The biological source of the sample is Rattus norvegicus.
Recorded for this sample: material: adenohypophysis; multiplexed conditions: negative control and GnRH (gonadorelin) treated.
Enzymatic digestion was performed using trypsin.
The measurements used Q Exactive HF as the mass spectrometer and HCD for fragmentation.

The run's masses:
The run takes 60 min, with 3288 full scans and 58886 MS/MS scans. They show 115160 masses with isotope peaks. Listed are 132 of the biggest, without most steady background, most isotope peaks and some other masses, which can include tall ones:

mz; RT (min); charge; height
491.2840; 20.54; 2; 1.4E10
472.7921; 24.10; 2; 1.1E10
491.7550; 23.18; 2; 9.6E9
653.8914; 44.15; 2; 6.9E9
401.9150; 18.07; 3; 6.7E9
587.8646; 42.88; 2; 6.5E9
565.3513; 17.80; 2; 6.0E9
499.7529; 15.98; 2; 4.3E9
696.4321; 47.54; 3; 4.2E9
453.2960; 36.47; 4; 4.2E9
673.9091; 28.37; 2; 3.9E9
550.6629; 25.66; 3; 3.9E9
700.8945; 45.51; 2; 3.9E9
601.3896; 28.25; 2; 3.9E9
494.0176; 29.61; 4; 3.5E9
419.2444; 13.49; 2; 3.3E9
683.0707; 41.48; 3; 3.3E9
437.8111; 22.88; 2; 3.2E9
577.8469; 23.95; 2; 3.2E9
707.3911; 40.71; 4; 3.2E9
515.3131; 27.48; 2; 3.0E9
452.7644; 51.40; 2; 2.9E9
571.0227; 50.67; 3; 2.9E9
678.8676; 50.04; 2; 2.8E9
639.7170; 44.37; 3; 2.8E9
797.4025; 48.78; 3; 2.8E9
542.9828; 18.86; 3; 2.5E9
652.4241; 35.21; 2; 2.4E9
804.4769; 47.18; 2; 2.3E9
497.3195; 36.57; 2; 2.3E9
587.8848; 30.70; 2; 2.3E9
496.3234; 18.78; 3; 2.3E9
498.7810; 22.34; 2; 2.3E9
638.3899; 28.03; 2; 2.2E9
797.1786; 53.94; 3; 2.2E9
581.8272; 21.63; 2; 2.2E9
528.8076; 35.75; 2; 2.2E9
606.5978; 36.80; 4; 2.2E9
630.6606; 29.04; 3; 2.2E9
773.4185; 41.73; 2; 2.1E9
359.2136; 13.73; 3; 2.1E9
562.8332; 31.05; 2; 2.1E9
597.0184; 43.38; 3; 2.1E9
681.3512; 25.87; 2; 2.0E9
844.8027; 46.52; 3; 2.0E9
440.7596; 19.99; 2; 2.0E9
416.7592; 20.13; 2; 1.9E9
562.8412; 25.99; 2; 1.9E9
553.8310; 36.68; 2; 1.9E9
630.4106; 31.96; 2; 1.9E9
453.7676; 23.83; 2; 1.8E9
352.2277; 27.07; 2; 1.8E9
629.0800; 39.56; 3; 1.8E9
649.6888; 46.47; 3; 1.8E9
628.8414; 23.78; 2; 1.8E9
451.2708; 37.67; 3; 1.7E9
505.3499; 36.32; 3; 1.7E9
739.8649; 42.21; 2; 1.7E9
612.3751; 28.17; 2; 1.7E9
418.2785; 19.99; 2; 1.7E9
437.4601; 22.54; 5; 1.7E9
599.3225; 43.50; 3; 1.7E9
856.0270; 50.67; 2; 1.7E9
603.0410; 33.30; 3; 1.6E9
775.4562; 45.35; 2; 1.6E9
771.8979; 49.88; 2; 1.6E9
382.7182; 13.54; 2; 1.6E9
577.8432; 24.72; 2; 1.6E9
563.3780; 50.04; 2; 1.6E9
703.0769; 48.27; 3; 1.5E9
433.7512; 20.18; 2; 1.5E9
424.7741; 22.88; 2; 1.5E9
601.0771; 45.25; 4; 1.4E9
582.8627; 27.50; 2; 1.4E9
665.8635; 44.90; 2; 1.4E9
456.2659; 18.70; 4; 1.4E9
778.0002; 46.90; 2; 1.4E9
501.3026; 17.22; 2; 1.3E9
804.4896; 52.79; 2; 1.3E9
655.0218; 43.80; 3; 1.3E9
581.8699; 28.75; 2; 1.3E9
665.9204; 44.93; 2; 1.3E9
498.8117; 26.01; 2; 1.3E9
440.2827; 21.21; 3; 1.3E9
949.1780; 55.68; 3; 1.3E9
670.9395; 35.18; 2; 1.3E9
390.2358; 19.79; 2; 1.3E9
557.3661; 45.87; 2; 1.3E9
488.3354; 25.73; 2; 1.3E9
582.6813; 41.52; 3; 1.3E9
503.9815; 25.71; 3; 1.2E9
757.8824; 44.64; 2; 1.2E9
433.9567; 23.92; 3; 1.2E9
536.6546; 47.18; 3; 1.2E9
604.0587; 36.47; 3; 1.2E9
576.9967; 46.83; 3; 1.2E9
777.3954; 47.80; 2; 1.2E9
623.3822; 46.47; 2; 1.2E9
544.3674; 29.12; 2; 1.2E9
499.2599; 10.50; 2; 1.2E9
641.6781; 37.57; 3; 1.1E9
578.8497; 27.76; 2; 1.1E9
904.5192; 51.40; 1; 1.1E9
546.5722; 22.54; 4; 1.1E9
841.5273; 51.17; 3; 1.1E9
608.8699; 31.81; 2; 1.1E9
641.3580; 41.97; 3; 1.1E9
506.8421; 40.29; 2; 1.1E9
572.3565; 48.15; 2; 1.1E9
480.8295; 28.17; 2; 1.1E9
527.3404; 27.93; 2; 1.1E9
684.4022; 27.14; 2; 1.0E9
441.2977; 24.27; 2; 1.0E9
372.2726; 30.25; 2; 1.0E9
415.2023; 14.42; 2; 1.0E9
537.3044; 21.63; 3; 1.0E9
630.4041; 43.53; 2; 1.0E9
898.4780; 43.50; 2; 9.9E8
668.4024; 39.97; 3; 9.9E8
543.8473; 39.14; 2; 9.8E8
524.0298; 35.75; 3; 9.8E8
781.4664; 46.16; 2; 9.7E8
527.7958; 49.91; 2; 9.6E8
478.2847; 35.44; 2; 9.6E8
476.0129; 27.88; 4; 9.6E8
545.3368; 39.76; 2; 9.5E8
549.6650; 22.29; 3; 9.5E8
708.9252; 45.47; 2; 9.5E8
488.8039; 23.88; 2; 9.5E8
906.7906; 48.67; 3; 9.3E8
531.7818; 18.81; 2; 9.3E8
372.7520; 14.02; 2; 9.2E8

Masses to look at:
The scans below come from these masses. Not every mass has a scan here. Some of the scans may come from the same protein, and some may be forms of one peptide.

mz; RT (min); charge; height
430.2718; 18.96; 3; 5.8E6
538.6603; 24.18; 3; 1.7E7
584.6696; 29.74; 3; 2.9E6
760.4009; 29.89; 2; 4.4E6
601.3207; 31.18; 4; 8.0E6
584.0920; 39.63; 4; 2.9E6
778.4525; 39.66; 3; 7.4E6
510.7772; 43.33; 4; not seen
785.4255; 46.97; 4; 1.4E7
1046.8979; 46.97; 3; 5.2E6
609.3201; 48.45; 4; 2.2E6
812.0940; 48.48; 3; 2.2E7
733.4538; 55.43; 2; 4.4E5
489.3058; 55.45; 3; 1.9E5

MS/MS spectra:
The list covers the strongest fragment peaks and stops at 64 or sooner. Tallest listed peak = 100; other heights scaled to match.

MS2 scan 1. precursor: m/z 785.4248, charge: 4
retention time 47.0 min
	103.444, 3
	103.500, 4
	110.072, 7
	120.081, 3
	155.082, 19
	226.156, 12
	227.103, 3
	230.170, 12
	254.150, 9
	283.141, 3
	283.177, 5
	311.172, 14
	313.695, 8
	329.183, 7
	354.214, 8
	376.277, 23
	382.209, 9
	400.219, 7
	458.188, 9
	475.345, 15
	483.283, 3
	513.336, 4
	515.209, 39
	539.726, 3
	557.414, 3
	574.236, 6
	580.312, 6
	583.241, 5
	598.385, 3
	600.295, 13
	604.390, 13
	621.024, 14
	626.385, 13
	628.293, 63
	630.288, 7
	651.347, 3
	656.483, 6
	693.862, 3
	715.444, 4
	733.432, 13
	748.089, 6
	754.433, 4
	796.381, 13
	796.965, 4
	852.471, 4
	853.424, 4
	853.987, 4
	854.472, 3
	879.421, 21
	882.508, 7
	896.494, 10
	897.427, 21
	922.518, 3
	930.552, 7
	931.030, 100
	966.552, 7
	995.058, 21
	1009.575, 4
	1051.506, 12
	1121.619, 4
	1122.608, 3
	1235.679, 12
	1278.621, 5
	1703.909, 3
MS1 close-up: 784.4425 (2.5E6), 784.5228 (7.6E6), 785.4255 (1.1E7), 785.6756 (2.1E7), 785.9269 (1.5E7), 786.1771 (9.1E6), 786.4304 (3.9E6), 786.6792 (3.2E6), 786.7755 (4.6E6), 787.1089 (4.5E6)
ID: (+42.01)-MFHGIPATPGVGAPGNK(+229.16)PELYEEVK(+229.16) (firm, 99%)
Source protein: Vacuolar protein sorting-associated protein 28 homolog (Vps28, A0A0H2UHM0)
Ions assigned:
- y1+, 376.277
- y2+, 475.345
- y3+, 604.390
- y4+, 733.432
- y5+, 896.494
- y6+, 1009.575
- y8+, 1235.679
- y9++, 796.965
- y10++, 853.987
- y11++, 882.508
- y12++, 931.030
- y12+++, 621.024
- y13++, 966.552
- y14++, 995.058
- y17++, 1121.619
- y17+++, 748.089
- b3+, 458.188
- b4+, 515.209
- b5+, 628.293
- b7+, 796.381
- b8+, 897.427
- b10+, 1051.506
- b13+, 1278.621
- y12-NH3++, 922.518
- b8-H2O+, 879.421
- a5+, 600.295
- internal-PG, 155.082
- internal-PE, 227.103
- internal-PGV, 254.150
- internal-GAPG, 283.141
- internal-PGVG, 311.172
- internal-PGVGA, 382.209
- internal-PGNK(+229.16), 626.385
- imm H, 110.072
- imm F, 120.081
- intact tag, 230.170

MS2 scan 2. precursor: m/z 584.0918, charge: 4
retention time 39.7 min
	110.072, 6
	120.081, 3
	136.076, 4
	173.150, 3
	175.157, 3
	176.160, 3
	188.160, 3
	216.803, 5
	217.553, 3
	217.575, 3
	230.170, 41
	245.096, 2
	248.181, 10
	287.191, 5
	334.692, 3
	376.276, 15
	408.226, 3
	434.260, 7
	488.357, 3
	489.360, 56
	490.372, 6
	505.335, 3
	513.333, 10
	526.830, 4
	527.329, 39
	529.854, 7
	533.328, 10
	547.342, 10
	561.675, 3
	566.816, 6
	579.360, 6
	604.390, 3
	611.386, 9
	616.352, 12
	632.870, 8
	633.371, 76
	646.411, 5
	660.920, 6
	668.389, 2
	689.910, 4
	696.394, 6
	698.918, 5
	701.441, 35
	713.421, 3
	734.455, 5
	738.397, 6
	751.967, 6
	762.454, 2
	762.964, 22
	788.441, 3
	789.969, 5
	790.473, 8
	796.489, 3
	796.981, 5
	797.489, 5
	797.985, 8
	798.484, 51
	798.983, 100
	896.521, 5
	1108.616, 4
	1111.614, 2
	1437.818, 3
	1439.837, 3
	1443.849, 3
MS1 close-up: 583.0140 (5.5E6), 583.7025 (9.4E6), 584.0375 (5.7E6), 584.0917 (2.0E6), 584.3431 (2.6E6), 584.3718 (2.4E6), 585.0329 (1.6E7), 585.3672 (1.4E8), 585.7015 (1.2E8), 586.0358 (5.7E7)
ID: (+229.16)-VK(+229.16)DSEDVPM(+15.99)VLVGNK(+229.16) (good, 90%)
Source protein: GTPase KRas (Kras, P08644)
Ions assigned:
- y1+, 376.276
- y3+, 547.342
- y4+, 646.411
- b6++, 566.816
- b7++, 616.352
- b9++, 738.397
- intact tag, 230.170

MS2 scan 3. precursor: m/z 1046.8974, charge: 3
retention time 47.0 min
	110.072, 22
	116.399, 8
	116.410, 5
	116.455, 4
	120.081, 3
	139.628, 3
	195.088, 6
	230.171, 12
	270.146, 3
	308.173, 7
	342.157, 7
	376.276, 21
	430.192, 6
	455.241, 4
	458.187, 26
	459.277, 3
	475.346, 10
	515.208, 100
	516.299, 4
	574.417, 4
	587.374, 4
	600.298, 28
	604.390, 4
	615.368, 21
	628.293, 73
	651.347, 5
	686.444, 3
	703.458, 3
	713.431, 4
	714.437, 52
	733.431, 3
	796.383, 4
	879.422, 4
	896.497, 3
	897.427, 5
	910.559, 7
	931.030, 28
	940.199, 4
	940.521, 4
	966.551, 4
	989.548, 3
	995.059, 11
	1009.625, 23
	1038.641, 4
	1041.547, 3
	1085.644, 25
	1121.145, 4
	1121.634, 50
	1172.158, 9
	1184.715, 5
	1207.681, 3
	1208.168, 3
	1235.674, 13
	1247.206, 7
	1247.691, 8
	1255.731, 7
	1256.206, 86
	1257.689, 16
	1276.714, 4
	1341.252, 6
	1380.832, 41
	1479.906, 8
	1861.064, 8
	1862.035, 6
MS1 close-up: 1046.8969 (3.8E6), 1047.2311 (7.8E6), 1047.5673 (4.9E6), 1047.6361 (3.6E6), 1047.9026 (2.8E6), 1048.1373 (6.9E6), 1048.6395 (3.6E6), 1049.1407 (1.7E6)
Same neutral mass as scan 1, in a different charge state and at about the same time. The peaks in common include that scan's y3+, y4+, y5+, y8+, y12++, y13++, y14++ and y17++.
ID: (+42.01)-MFHGIPATPGVGAPGNK(+229.16)PELYEEVK(+229.16) (firm, 99%)
Source protein: Vacuolar protein sorting-associated protein 28 homolog (Vps28, A0A0H2UHM0)
Ions assigned:
- y1+, 376.276
- y2+, 475.346
- y3+, 604.390
- y4+, 733.431
- y5+, 896.497
- y8+, 1235.674
- y12+, 1861.064
- y12++, 931.030
- y13++, 966.551
- y14++, 995.059
- y17++, 1121.634
- y18++, 1172.158
- y19++, 1207.681
- y20++, 1256.206
- y22++, 1341.252
- b3+, 458.187
- b4+, 515.208
- b5+, 628.293
- b7+, 796.383
- b8+, 897.427
- y20-H2O++, 1247.206
- y20-NH3++, 1247.691
- b8-H2O+, 879.422
- a3+, 430.192
- a5+, 600.298
- internal-HG, 195.088
- internal-PAT, 270.146
- internal-HGI, 308.173
- internal-FHG, 342.157
- internal-FHGI, 455.241
- imm H, 110.072
- imm F, 120.081
- intact tag, 230.171
Another precursor seems to contribute: (+229.16)-GTAGVVPVVPGEVEVVK(+229.16), charge 2, m/z 1047.64; its peaks: b3+ 459.277, b4+ 516.299, y3+ 574.417, b5+ 615.368, y4+ 703.458, b6+ 714.437, b8+ 910.559, b9+ 1009.625, y8+ 1085.644, y9+ 1184.715, y11+ 1380.832, y12+ 1479.906

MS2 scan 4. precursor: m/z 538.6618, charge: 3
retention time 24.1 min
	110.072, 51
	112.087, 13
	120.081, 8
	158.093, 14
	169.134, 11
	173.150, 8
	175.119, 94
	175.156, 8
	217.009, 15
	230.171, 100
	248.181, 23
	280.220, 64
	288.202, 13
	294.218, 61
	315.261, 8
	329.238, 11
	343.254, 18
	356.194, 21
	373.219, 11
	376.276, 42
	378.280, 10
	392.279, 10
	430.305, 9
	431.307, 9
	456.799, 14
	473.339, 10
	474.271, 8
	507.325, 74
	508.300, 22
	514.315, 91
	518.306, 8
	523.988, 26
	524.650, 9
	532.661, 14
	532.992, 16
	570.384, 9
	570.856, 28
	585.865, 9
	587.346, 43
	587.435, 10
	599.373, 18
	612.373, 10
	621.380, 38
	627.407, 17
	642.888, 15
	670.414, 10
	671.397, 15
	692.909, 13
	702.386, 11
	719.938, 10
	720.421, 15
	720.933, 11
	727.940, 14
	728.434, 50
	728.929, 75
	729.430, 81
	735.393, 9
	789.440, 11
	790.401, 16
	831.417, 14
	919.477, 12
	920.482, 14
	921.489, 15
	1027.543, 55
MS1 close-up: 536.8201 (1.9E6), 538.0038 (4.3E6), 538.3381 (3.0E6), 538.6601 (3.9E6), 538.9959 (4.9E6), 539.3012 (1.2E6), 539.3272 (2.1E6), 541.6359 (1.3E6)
ID: (+229.16)-K(+229.16)PVEDITPTR (firm, 99%)
Source protein: Gamma-tubulin complex component (Tubgcp2, A6HXD6)
Ions assigned:
- y1+, 175.119
- y3+, 373.219
- y4+, 474.271
- y5+, 587.346
- y6+, 702.386
- y7+, 831.417
- y9+, 1027.543
- b1+, 587.435
- b1++, 294.218
- b3++, 392.279
- b4++, 456.799
- b5++, 514.315
- b6++, 570.856
- b7++, 621.380
- b9++, 720.421
- y1-NH3+, 158.093
- y3-NH3+, 356.194
- b7-H2O++, 612.373
- p-H2O+++, 532.661
- p-NH3+++, 532.992
- imm R-NH3, 112.087
- intact tag, 230.171

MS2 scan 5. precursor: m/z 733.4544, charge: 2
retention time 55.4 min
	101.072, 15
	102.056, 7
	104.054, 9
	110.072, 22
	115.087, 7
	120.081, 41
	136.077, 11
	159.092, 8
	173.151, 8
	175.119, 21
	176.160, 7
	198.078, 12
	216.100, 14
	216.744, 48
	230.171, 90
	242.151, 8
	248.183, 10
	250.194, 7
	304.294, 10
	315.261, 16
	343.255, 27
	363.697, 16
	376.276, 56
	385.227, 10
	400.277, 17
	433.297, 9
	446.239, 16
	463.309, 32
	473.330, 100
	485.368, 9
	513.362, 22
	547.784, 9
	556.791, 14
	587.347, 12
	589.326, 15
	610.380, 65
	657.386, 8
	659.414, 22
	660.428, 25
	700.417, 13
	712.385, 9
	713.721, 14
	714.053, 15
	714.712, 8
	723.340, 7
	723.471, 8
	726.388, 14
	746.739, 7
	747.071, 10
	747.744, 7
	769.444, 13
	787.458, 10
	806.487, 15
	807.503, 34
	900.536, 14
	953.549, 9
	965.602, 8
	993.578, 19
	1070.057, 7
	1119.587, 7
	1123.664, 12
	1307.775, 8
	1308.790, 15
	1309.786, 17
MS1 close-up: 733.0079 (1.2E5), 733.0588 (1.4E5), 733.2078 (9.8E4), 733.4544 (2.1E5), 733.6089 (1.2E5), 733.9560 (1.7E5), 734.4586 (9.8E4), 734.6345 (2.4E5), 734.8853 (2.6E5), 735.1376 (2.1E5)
ID: (+229.16)-IGLFFWPK(+229.16) (firm, 99%)
Source protein: Band 4.1-like protein 5 (Epb41l5, Q5FVG2) (or a close relative)
Ions assigned:
- y1+, 376.276
- y2+, 473.330
- y3+, 659.414
- y4+, 806.487
- y5+, 953.549
- y7+, 1123.664
- b1+, 343.255
- b2+, 400.277
- b3+, 513.362
- b4+, 660.428
- b5+, 807.503
- b6+, 993.578
- a1+, 315.261
- a3+, 485.368
- imm F, 120.081
- imm W, 159.092
- intact tag, 230.171

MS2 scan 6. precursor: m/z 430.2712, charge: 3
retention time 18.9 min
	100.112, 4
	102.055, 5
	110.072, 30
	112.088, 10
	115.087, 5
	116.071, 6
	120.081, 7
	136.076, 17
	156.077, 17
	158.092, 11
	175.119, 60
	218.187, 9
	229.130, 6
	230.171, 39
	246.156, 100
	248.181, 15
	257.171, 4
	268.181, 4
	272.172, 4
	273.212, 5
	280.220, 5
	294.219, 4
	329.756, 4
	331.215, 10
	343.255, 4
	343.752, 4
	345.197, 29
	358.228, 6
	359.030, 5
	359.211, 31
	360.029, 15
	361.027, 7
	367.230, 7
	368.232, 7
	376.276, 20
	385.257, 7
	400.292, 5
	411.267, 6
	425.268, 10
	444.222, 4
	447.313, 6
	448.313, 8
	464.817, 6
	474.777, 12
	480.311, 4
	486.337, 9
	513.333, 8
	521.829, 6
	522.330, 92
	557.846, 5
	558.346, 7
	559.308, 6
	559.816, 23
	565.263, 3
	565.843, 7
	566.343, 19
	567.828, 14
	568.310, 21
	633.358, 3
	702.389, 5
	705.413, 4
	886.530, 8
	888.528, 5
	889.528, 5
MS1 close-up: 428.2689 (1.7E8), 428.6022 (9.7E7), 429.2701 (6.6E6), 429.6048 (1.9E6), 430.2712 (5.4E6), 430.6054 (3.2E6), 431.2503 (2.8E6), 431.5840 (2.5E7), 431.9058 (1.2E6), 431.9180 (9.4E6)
ID: (+229.16)-K(+229.16)VLEDAR (firm, 98%)
Source protein: Similar to human chromosome 1 open reading frame 50 (C5h1orf50, D4A7G9)
Ions assigned:
- y1+, 175.119
- y2+, 246.156
- y6+, 702.389
- b1++, 294.219
- b2++, 343.752
- b3++, 400.292
- b4++, 464.817
- b5++, 522.330
- b6++, 557.846
- y1-NH3+, 158.092
- y2-NH3+, 229.130
- imm E, 102.055
- imm R-NH3, 112.088
- intact tag, 230.171

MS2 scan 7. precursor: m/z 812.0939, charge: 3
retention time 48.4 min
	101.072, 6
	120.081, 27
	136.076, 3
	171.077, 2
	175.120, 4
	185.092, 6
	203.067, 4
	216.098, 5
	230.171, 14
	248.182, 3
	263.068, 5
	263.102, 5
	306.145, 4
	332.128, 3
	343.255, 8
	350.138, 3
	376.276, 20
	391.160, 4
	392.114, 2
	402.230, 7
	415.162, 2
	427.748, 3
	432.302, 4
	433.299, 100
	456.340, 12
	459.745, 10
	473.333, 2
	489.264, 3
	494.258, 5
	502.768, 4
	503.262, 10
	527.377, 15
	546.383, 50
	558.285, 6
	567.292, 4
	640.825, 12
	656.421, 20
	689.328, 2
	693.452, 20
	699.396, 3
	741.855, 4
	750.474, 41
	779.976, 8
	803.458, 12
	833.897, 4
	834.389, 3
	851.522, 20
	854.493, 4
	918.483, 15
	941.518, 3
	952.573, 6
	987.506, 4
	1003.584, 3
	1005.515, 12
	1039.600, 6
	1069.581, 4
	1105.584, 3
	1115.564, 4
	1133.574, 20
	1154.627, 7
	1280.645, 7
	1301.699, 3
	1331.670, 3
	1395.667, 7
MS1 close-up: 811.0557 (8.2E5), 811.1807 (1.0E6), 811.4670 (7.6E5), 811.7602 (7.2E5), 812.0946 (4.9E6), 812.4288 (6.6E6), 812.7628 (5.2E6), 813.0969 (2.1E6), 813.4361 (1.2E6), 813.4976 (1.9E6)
ID: (+229.16)-LLAEM(+15.99)DSQFDSTTGFLGK(+229.16) (firm, 99%)
Source protein: BET1 homolog (Bet1, Q62896)
Ions assigned:
- y1+, 376.276
- y2+, 433.299
- y3+, 546.383
- y4+, 693.452
- y5+, 750.474
- y6+, 851.522
- y7+, 952.573
- y8+, 1039.600
- y9+, 1154.627
- y10+, 1301.699
- b1+, 343.255
- b2+, 456.340
- b3+, 527.377
- b4+, 656.421
- b5+, 803.458
- b6+, 918.483
- b7+, 1005.515
- b8+, 1133.574
- b9+, 1280.645
- b10+, 1395.667
- b7-CH4SO+, 941.518
- b7-H2O+, 987.506
- b8-CH4SO+, 1069.581
- b8-H2O+, 1115.564
- b10-CH4SO+, 1331.670
- a8+, 1105.584
- internal-DS, 203.067
- internal-SQ, 216.098
- internal-M(+15.99)D, 263.068
- internal-FD, 263.102
- internal-TGF, 306.145
- internal-FDS-H2O, 332.128
- internal-FDS, 350.138
- internal-QFD, 391.160
- internal-EM(+15.99)D, 392.114
- imm Q, 101.072
- imm F, 120.081
- intact tag, 230.171

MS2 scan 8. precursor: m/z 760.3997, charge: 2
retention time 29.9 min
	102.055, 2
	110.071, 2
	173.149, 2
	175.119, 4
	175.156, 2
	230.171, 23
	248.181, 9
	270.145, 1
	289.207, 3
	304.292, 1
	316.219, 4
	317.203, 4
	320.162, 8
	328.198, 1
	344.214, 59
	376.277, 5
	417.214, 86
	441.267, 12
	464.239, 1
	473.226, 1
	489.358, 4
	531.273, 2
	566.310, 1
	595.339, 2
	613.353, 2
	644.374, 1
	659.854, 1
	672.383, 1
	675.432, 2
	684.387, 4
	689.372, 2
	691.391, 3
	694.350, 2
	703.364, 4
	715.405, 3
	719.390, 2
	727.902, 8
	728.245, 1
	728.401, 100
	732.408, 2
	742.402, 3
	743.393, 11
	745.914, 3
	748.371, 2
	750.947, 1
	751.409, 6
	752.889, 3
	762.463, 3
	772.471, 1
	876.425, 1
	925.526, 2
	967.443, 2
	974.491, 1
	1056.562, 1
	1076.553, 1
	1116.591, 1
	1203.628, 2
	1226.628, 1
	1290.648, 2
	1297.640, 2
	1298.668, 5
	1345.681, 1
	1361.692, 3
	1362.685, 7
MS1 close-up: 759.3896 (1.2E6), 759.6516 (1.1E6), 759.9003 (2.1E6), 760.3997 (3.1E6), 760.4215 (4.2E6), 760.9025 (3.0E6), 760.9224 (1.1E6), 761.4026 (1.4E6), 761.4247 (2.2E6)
ID: (+229.16)-SM(+15.99)MYSGELK(+229.16) (good, 90%)
Source protein: Inosine-5'-monophosphate dehydrogenase 1 (Impdh1, D3ZLZ7)
Ions assigned:
- y1+, 376.277
- y2+, 489.358
- y4+, 675.432
- y5+, 762.463
- y6+, 925.526
- y7+, 1056.562
- b1+, 317.203
- b2+, 464.239
- b4-CH4SO+, 694.350
- b7-CH4SO+, 967.443
- a1+, 289.207
- p-CH4SO++, 728.401
- imm E, 102.055
- intact tag, 230.171

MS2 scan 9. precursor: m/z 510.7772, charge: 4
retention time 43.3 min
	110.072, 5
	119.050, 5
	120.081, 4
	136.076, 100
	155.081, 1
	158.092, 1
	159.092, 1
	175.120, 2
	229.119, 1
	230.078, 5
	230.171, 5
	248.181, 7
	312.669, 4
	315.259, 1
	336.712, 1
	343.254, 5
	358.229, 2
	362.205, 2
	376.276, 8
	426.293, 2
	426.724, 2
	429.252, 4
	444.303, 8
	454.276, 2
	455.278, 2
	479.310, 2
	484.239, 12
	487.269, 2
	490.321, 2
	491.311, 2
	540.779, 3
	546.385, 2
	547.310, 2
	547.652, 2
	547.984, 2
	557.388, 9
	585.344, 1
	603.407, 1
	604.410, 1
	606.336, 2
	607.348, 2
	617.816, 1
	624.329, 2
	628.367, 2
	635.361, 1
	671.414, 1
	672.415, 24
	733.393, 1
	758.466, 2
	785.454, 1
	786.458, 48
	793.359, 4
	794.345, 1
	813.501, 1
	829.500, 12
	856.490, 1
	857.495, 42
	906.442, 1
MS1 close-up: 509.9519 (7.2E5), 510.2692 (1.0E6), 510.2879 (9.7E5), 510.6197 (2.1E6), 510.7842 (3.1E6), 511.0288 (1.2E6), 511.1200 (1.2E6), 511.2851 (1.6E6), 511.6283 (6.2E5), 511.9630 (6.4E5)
ID: (+229.16)-LTLDQGSVQGPPPESER with an M+1 precursor (tentative, 45%)
Source protein: Gamma-tubulin complex component (Tubgcp2, A6HXD6), if the peptide is right
Ions assigned:
- y1+, 175.120
- b1+, 343.254
- b2+, 444.303
- b3+, 557.388
- b4+, 672.415
- b6+, 857.495
- y1-NH3+, 158.092
- b2-H2O+, 426.293
- a1+, 315.259
- a6+, 829.500
- intact tag, 230.171

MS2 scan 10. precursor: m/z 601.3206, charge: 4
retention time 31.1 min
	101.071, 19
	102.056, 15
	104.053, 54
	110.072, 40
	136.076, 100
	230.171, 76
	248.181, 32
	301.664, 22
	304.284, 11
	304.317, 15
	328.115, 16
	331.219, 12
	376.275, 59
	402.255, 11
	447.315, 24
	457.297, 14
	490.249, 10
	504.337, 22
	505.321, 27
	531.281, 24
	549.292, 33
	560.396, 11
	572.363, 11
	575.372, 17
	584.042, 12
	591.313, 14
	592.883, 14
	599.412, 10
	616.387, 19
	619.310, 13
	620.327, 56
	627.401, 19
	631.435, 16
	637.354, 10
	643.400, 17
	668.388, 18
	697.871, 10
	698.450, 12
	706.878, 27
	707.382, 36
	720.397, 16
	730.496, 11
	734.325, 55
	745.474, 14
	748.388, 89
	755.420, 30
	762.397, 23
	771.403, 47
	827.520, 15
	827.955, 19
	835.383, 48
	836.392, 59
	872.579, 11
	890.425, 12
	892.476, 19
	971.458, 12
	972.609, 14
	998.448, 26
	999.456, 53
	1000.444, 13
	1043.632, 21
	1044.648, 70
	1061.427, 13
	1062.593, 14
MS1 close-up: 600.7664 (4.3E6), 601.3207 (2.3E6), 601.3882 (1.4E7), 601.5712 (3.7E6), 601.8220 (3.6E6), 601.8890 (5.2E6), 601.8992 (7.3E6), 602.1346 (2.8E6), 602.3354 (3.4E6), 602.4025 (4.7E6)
ID: (+229.16)-TMSAQIEGGVHGLHSYEK(+229.16) (firm, 99%)
Source protein: Inosine-5'-monophosphate dehydrogenase 1 (Impdh1, D3ZLZ7)
Ions assigned:
- y1+, 376.275
- y2+, 505.321
- y3+, 668.388
- y4+, 755.420
- y5+, 892.476
- y7+, 1062.593
- y11++, 706.878
- y12++, 771.403
- y13++, 827.955
- b1+, 331.219
- b3+, 549.292
- b4+, 620.327
- b5+, 748.388
- y8-H2O++, 591.313
- y11-H2O++, 697.871
- y12-H2O++, 762.397
- b3-H2O+, 531.281
- a5+, 720.397
- imm Q, 101.071
- imm E, 102.056
- imm M, 104.053
- imm H, 110.072
- imm Y, 136.076
- intact tag, 230.171
- y11++ iso1, 707.382
Another precursor seems to contribute: (+229.16)-TAAVALAK(+229.16), charge 2, m/z 601.90; its peaks: b2+ 402.255, y2+ 447.315, y3+ 560.396, b4+ 572.363, y4+ 631.435, b5+ 643.400, b7+ 827.520, y7+ 872.579

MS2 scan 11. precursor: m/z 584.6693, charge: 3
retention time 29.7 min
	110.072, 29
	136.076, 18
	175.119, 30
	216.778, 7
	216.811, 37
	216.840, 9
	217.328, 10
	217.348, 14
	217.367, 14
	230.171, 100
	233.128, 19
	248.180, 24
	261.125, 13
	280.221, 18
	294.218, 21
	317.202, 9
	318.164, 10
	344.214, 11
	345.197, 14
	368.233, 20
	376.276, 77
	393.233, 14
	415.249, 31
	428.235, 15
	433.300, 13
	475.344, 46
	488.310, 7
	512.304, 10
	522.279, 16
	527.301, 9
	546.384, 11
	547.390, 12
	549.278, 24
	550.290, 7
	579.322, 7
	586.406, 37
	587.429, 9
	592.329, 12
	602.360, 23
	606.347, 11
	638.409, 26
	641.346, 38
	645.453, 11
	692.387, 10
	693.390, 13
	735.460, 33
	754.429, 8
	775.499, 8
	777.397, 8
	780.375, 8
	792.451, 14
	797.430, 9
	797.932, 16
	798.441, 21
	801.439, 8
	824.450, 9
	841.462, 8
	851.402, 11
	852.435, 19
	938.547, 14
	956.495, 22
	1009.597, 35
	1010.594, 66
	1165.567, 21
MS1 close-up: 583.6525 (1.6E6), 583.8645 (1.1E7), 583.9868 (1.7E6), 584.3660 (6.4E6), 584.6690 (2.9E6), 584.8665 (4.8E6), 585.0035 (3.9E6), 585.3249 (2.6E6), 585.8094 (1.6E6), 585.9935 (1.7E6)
ID: (+229.16)-K(+229.16)PQYLDTC(+57.02)IR (good, 90%)
Source protein: LanC-like protein 3 (Lancl3, D3ZG98)
Ions assigned:
- y1+, 175.119
- y4+, 549.278
- y6+, 777.397
- y9+, 1165.567
- b1+, 587.429
- b1++, 294.218
- b4++, 488.310
- b6++, 602.360
- imm Y, 136.076
- intact tag, 230.171

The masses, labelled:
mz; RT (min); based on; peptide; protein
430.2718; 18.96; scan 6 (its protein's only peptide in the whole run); (+229.16)-K(+229.16)VLEDAR; C5h1orf50 (rests on one peptide)
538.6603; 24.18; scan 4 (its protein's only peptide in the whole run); (+229.16)-K(+229.16)PVEDITPTR; Tubgcp2 (rests on one peptide)
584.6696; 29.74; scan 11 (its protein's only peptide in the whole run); (+229.16)-K(+229.16)PQYLDTC(+57.02)IR; Lancl3 (rests on one peptide)
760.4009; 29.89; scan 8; (+229.16)-SM(+15.99)MYSGELK(+229.16); Impdh1
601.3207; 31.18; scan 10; (+229.16)-TMSAQIEGGVHGLHSYEK(+229.16); Impdh1
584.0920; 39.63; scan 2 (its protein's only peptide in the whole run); (+229.16)-VK(+229.16)DSEDVPM(+15.99)VLVGNK(+229.16); Kras (rests on one peptide)
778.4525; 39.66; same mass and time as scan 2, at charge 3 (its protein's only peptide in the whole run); (+229.16)-VK(+229.16)DSEDVPM(+15.99)VLVGNK(+229.16); Kras (rests on one peptide)
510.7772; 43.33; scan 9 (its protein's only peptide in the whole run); (+229.16)-LTLDQGSVQGPPPESER with an M+1 precursor (only a guess); Tubgcp2, if the peptide is right (rests on one peptide)
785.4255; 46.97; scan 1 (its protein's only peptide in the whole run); (+42.01)-MFHGIPATPGVGAPGNK(+229.16)PELYEEVK(+229.16); Vps28 (rests on one peptide)
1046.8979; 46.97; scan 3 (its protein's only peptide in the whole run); (+42.01)-MFHGIPATPGVGAPGNK(+229.16)PELYEEVK(+229.16); Vps28 (rests on one peptide)
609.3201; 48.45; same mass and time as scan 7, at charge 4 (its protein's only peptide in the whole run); (+229.16)-LLAEM(+15.99)DSQFDSTTGFLGK(+229.16); Bet1 (rests on one peptide)
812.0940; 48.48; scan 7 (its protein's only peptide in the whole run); (+229.16)-LLAEM(+15.99)DSQFDSTTGFLGK(+229.16); Bet1 (rests on one peptide)
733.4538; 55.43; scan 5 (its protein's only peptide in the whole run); (+229.16)-IGLFFWPK(+229.16); Epb41l5 (or a close relative) (rests on one peptide)
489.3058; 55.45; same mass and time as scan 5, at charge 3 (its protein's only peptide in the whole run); (+229.16)-IGLFFWPK(+229.16); Epb41l5 (or a close relative) (rests on one peptide)

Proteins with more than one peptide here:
- Scans 8 and 10: 2 peptides of Inosine-5'-monophosphate dehydrogenase 1 (Impdh1, D3ZLZ7). These scans cover residues 481-489 and 494-511 of its 514 residues.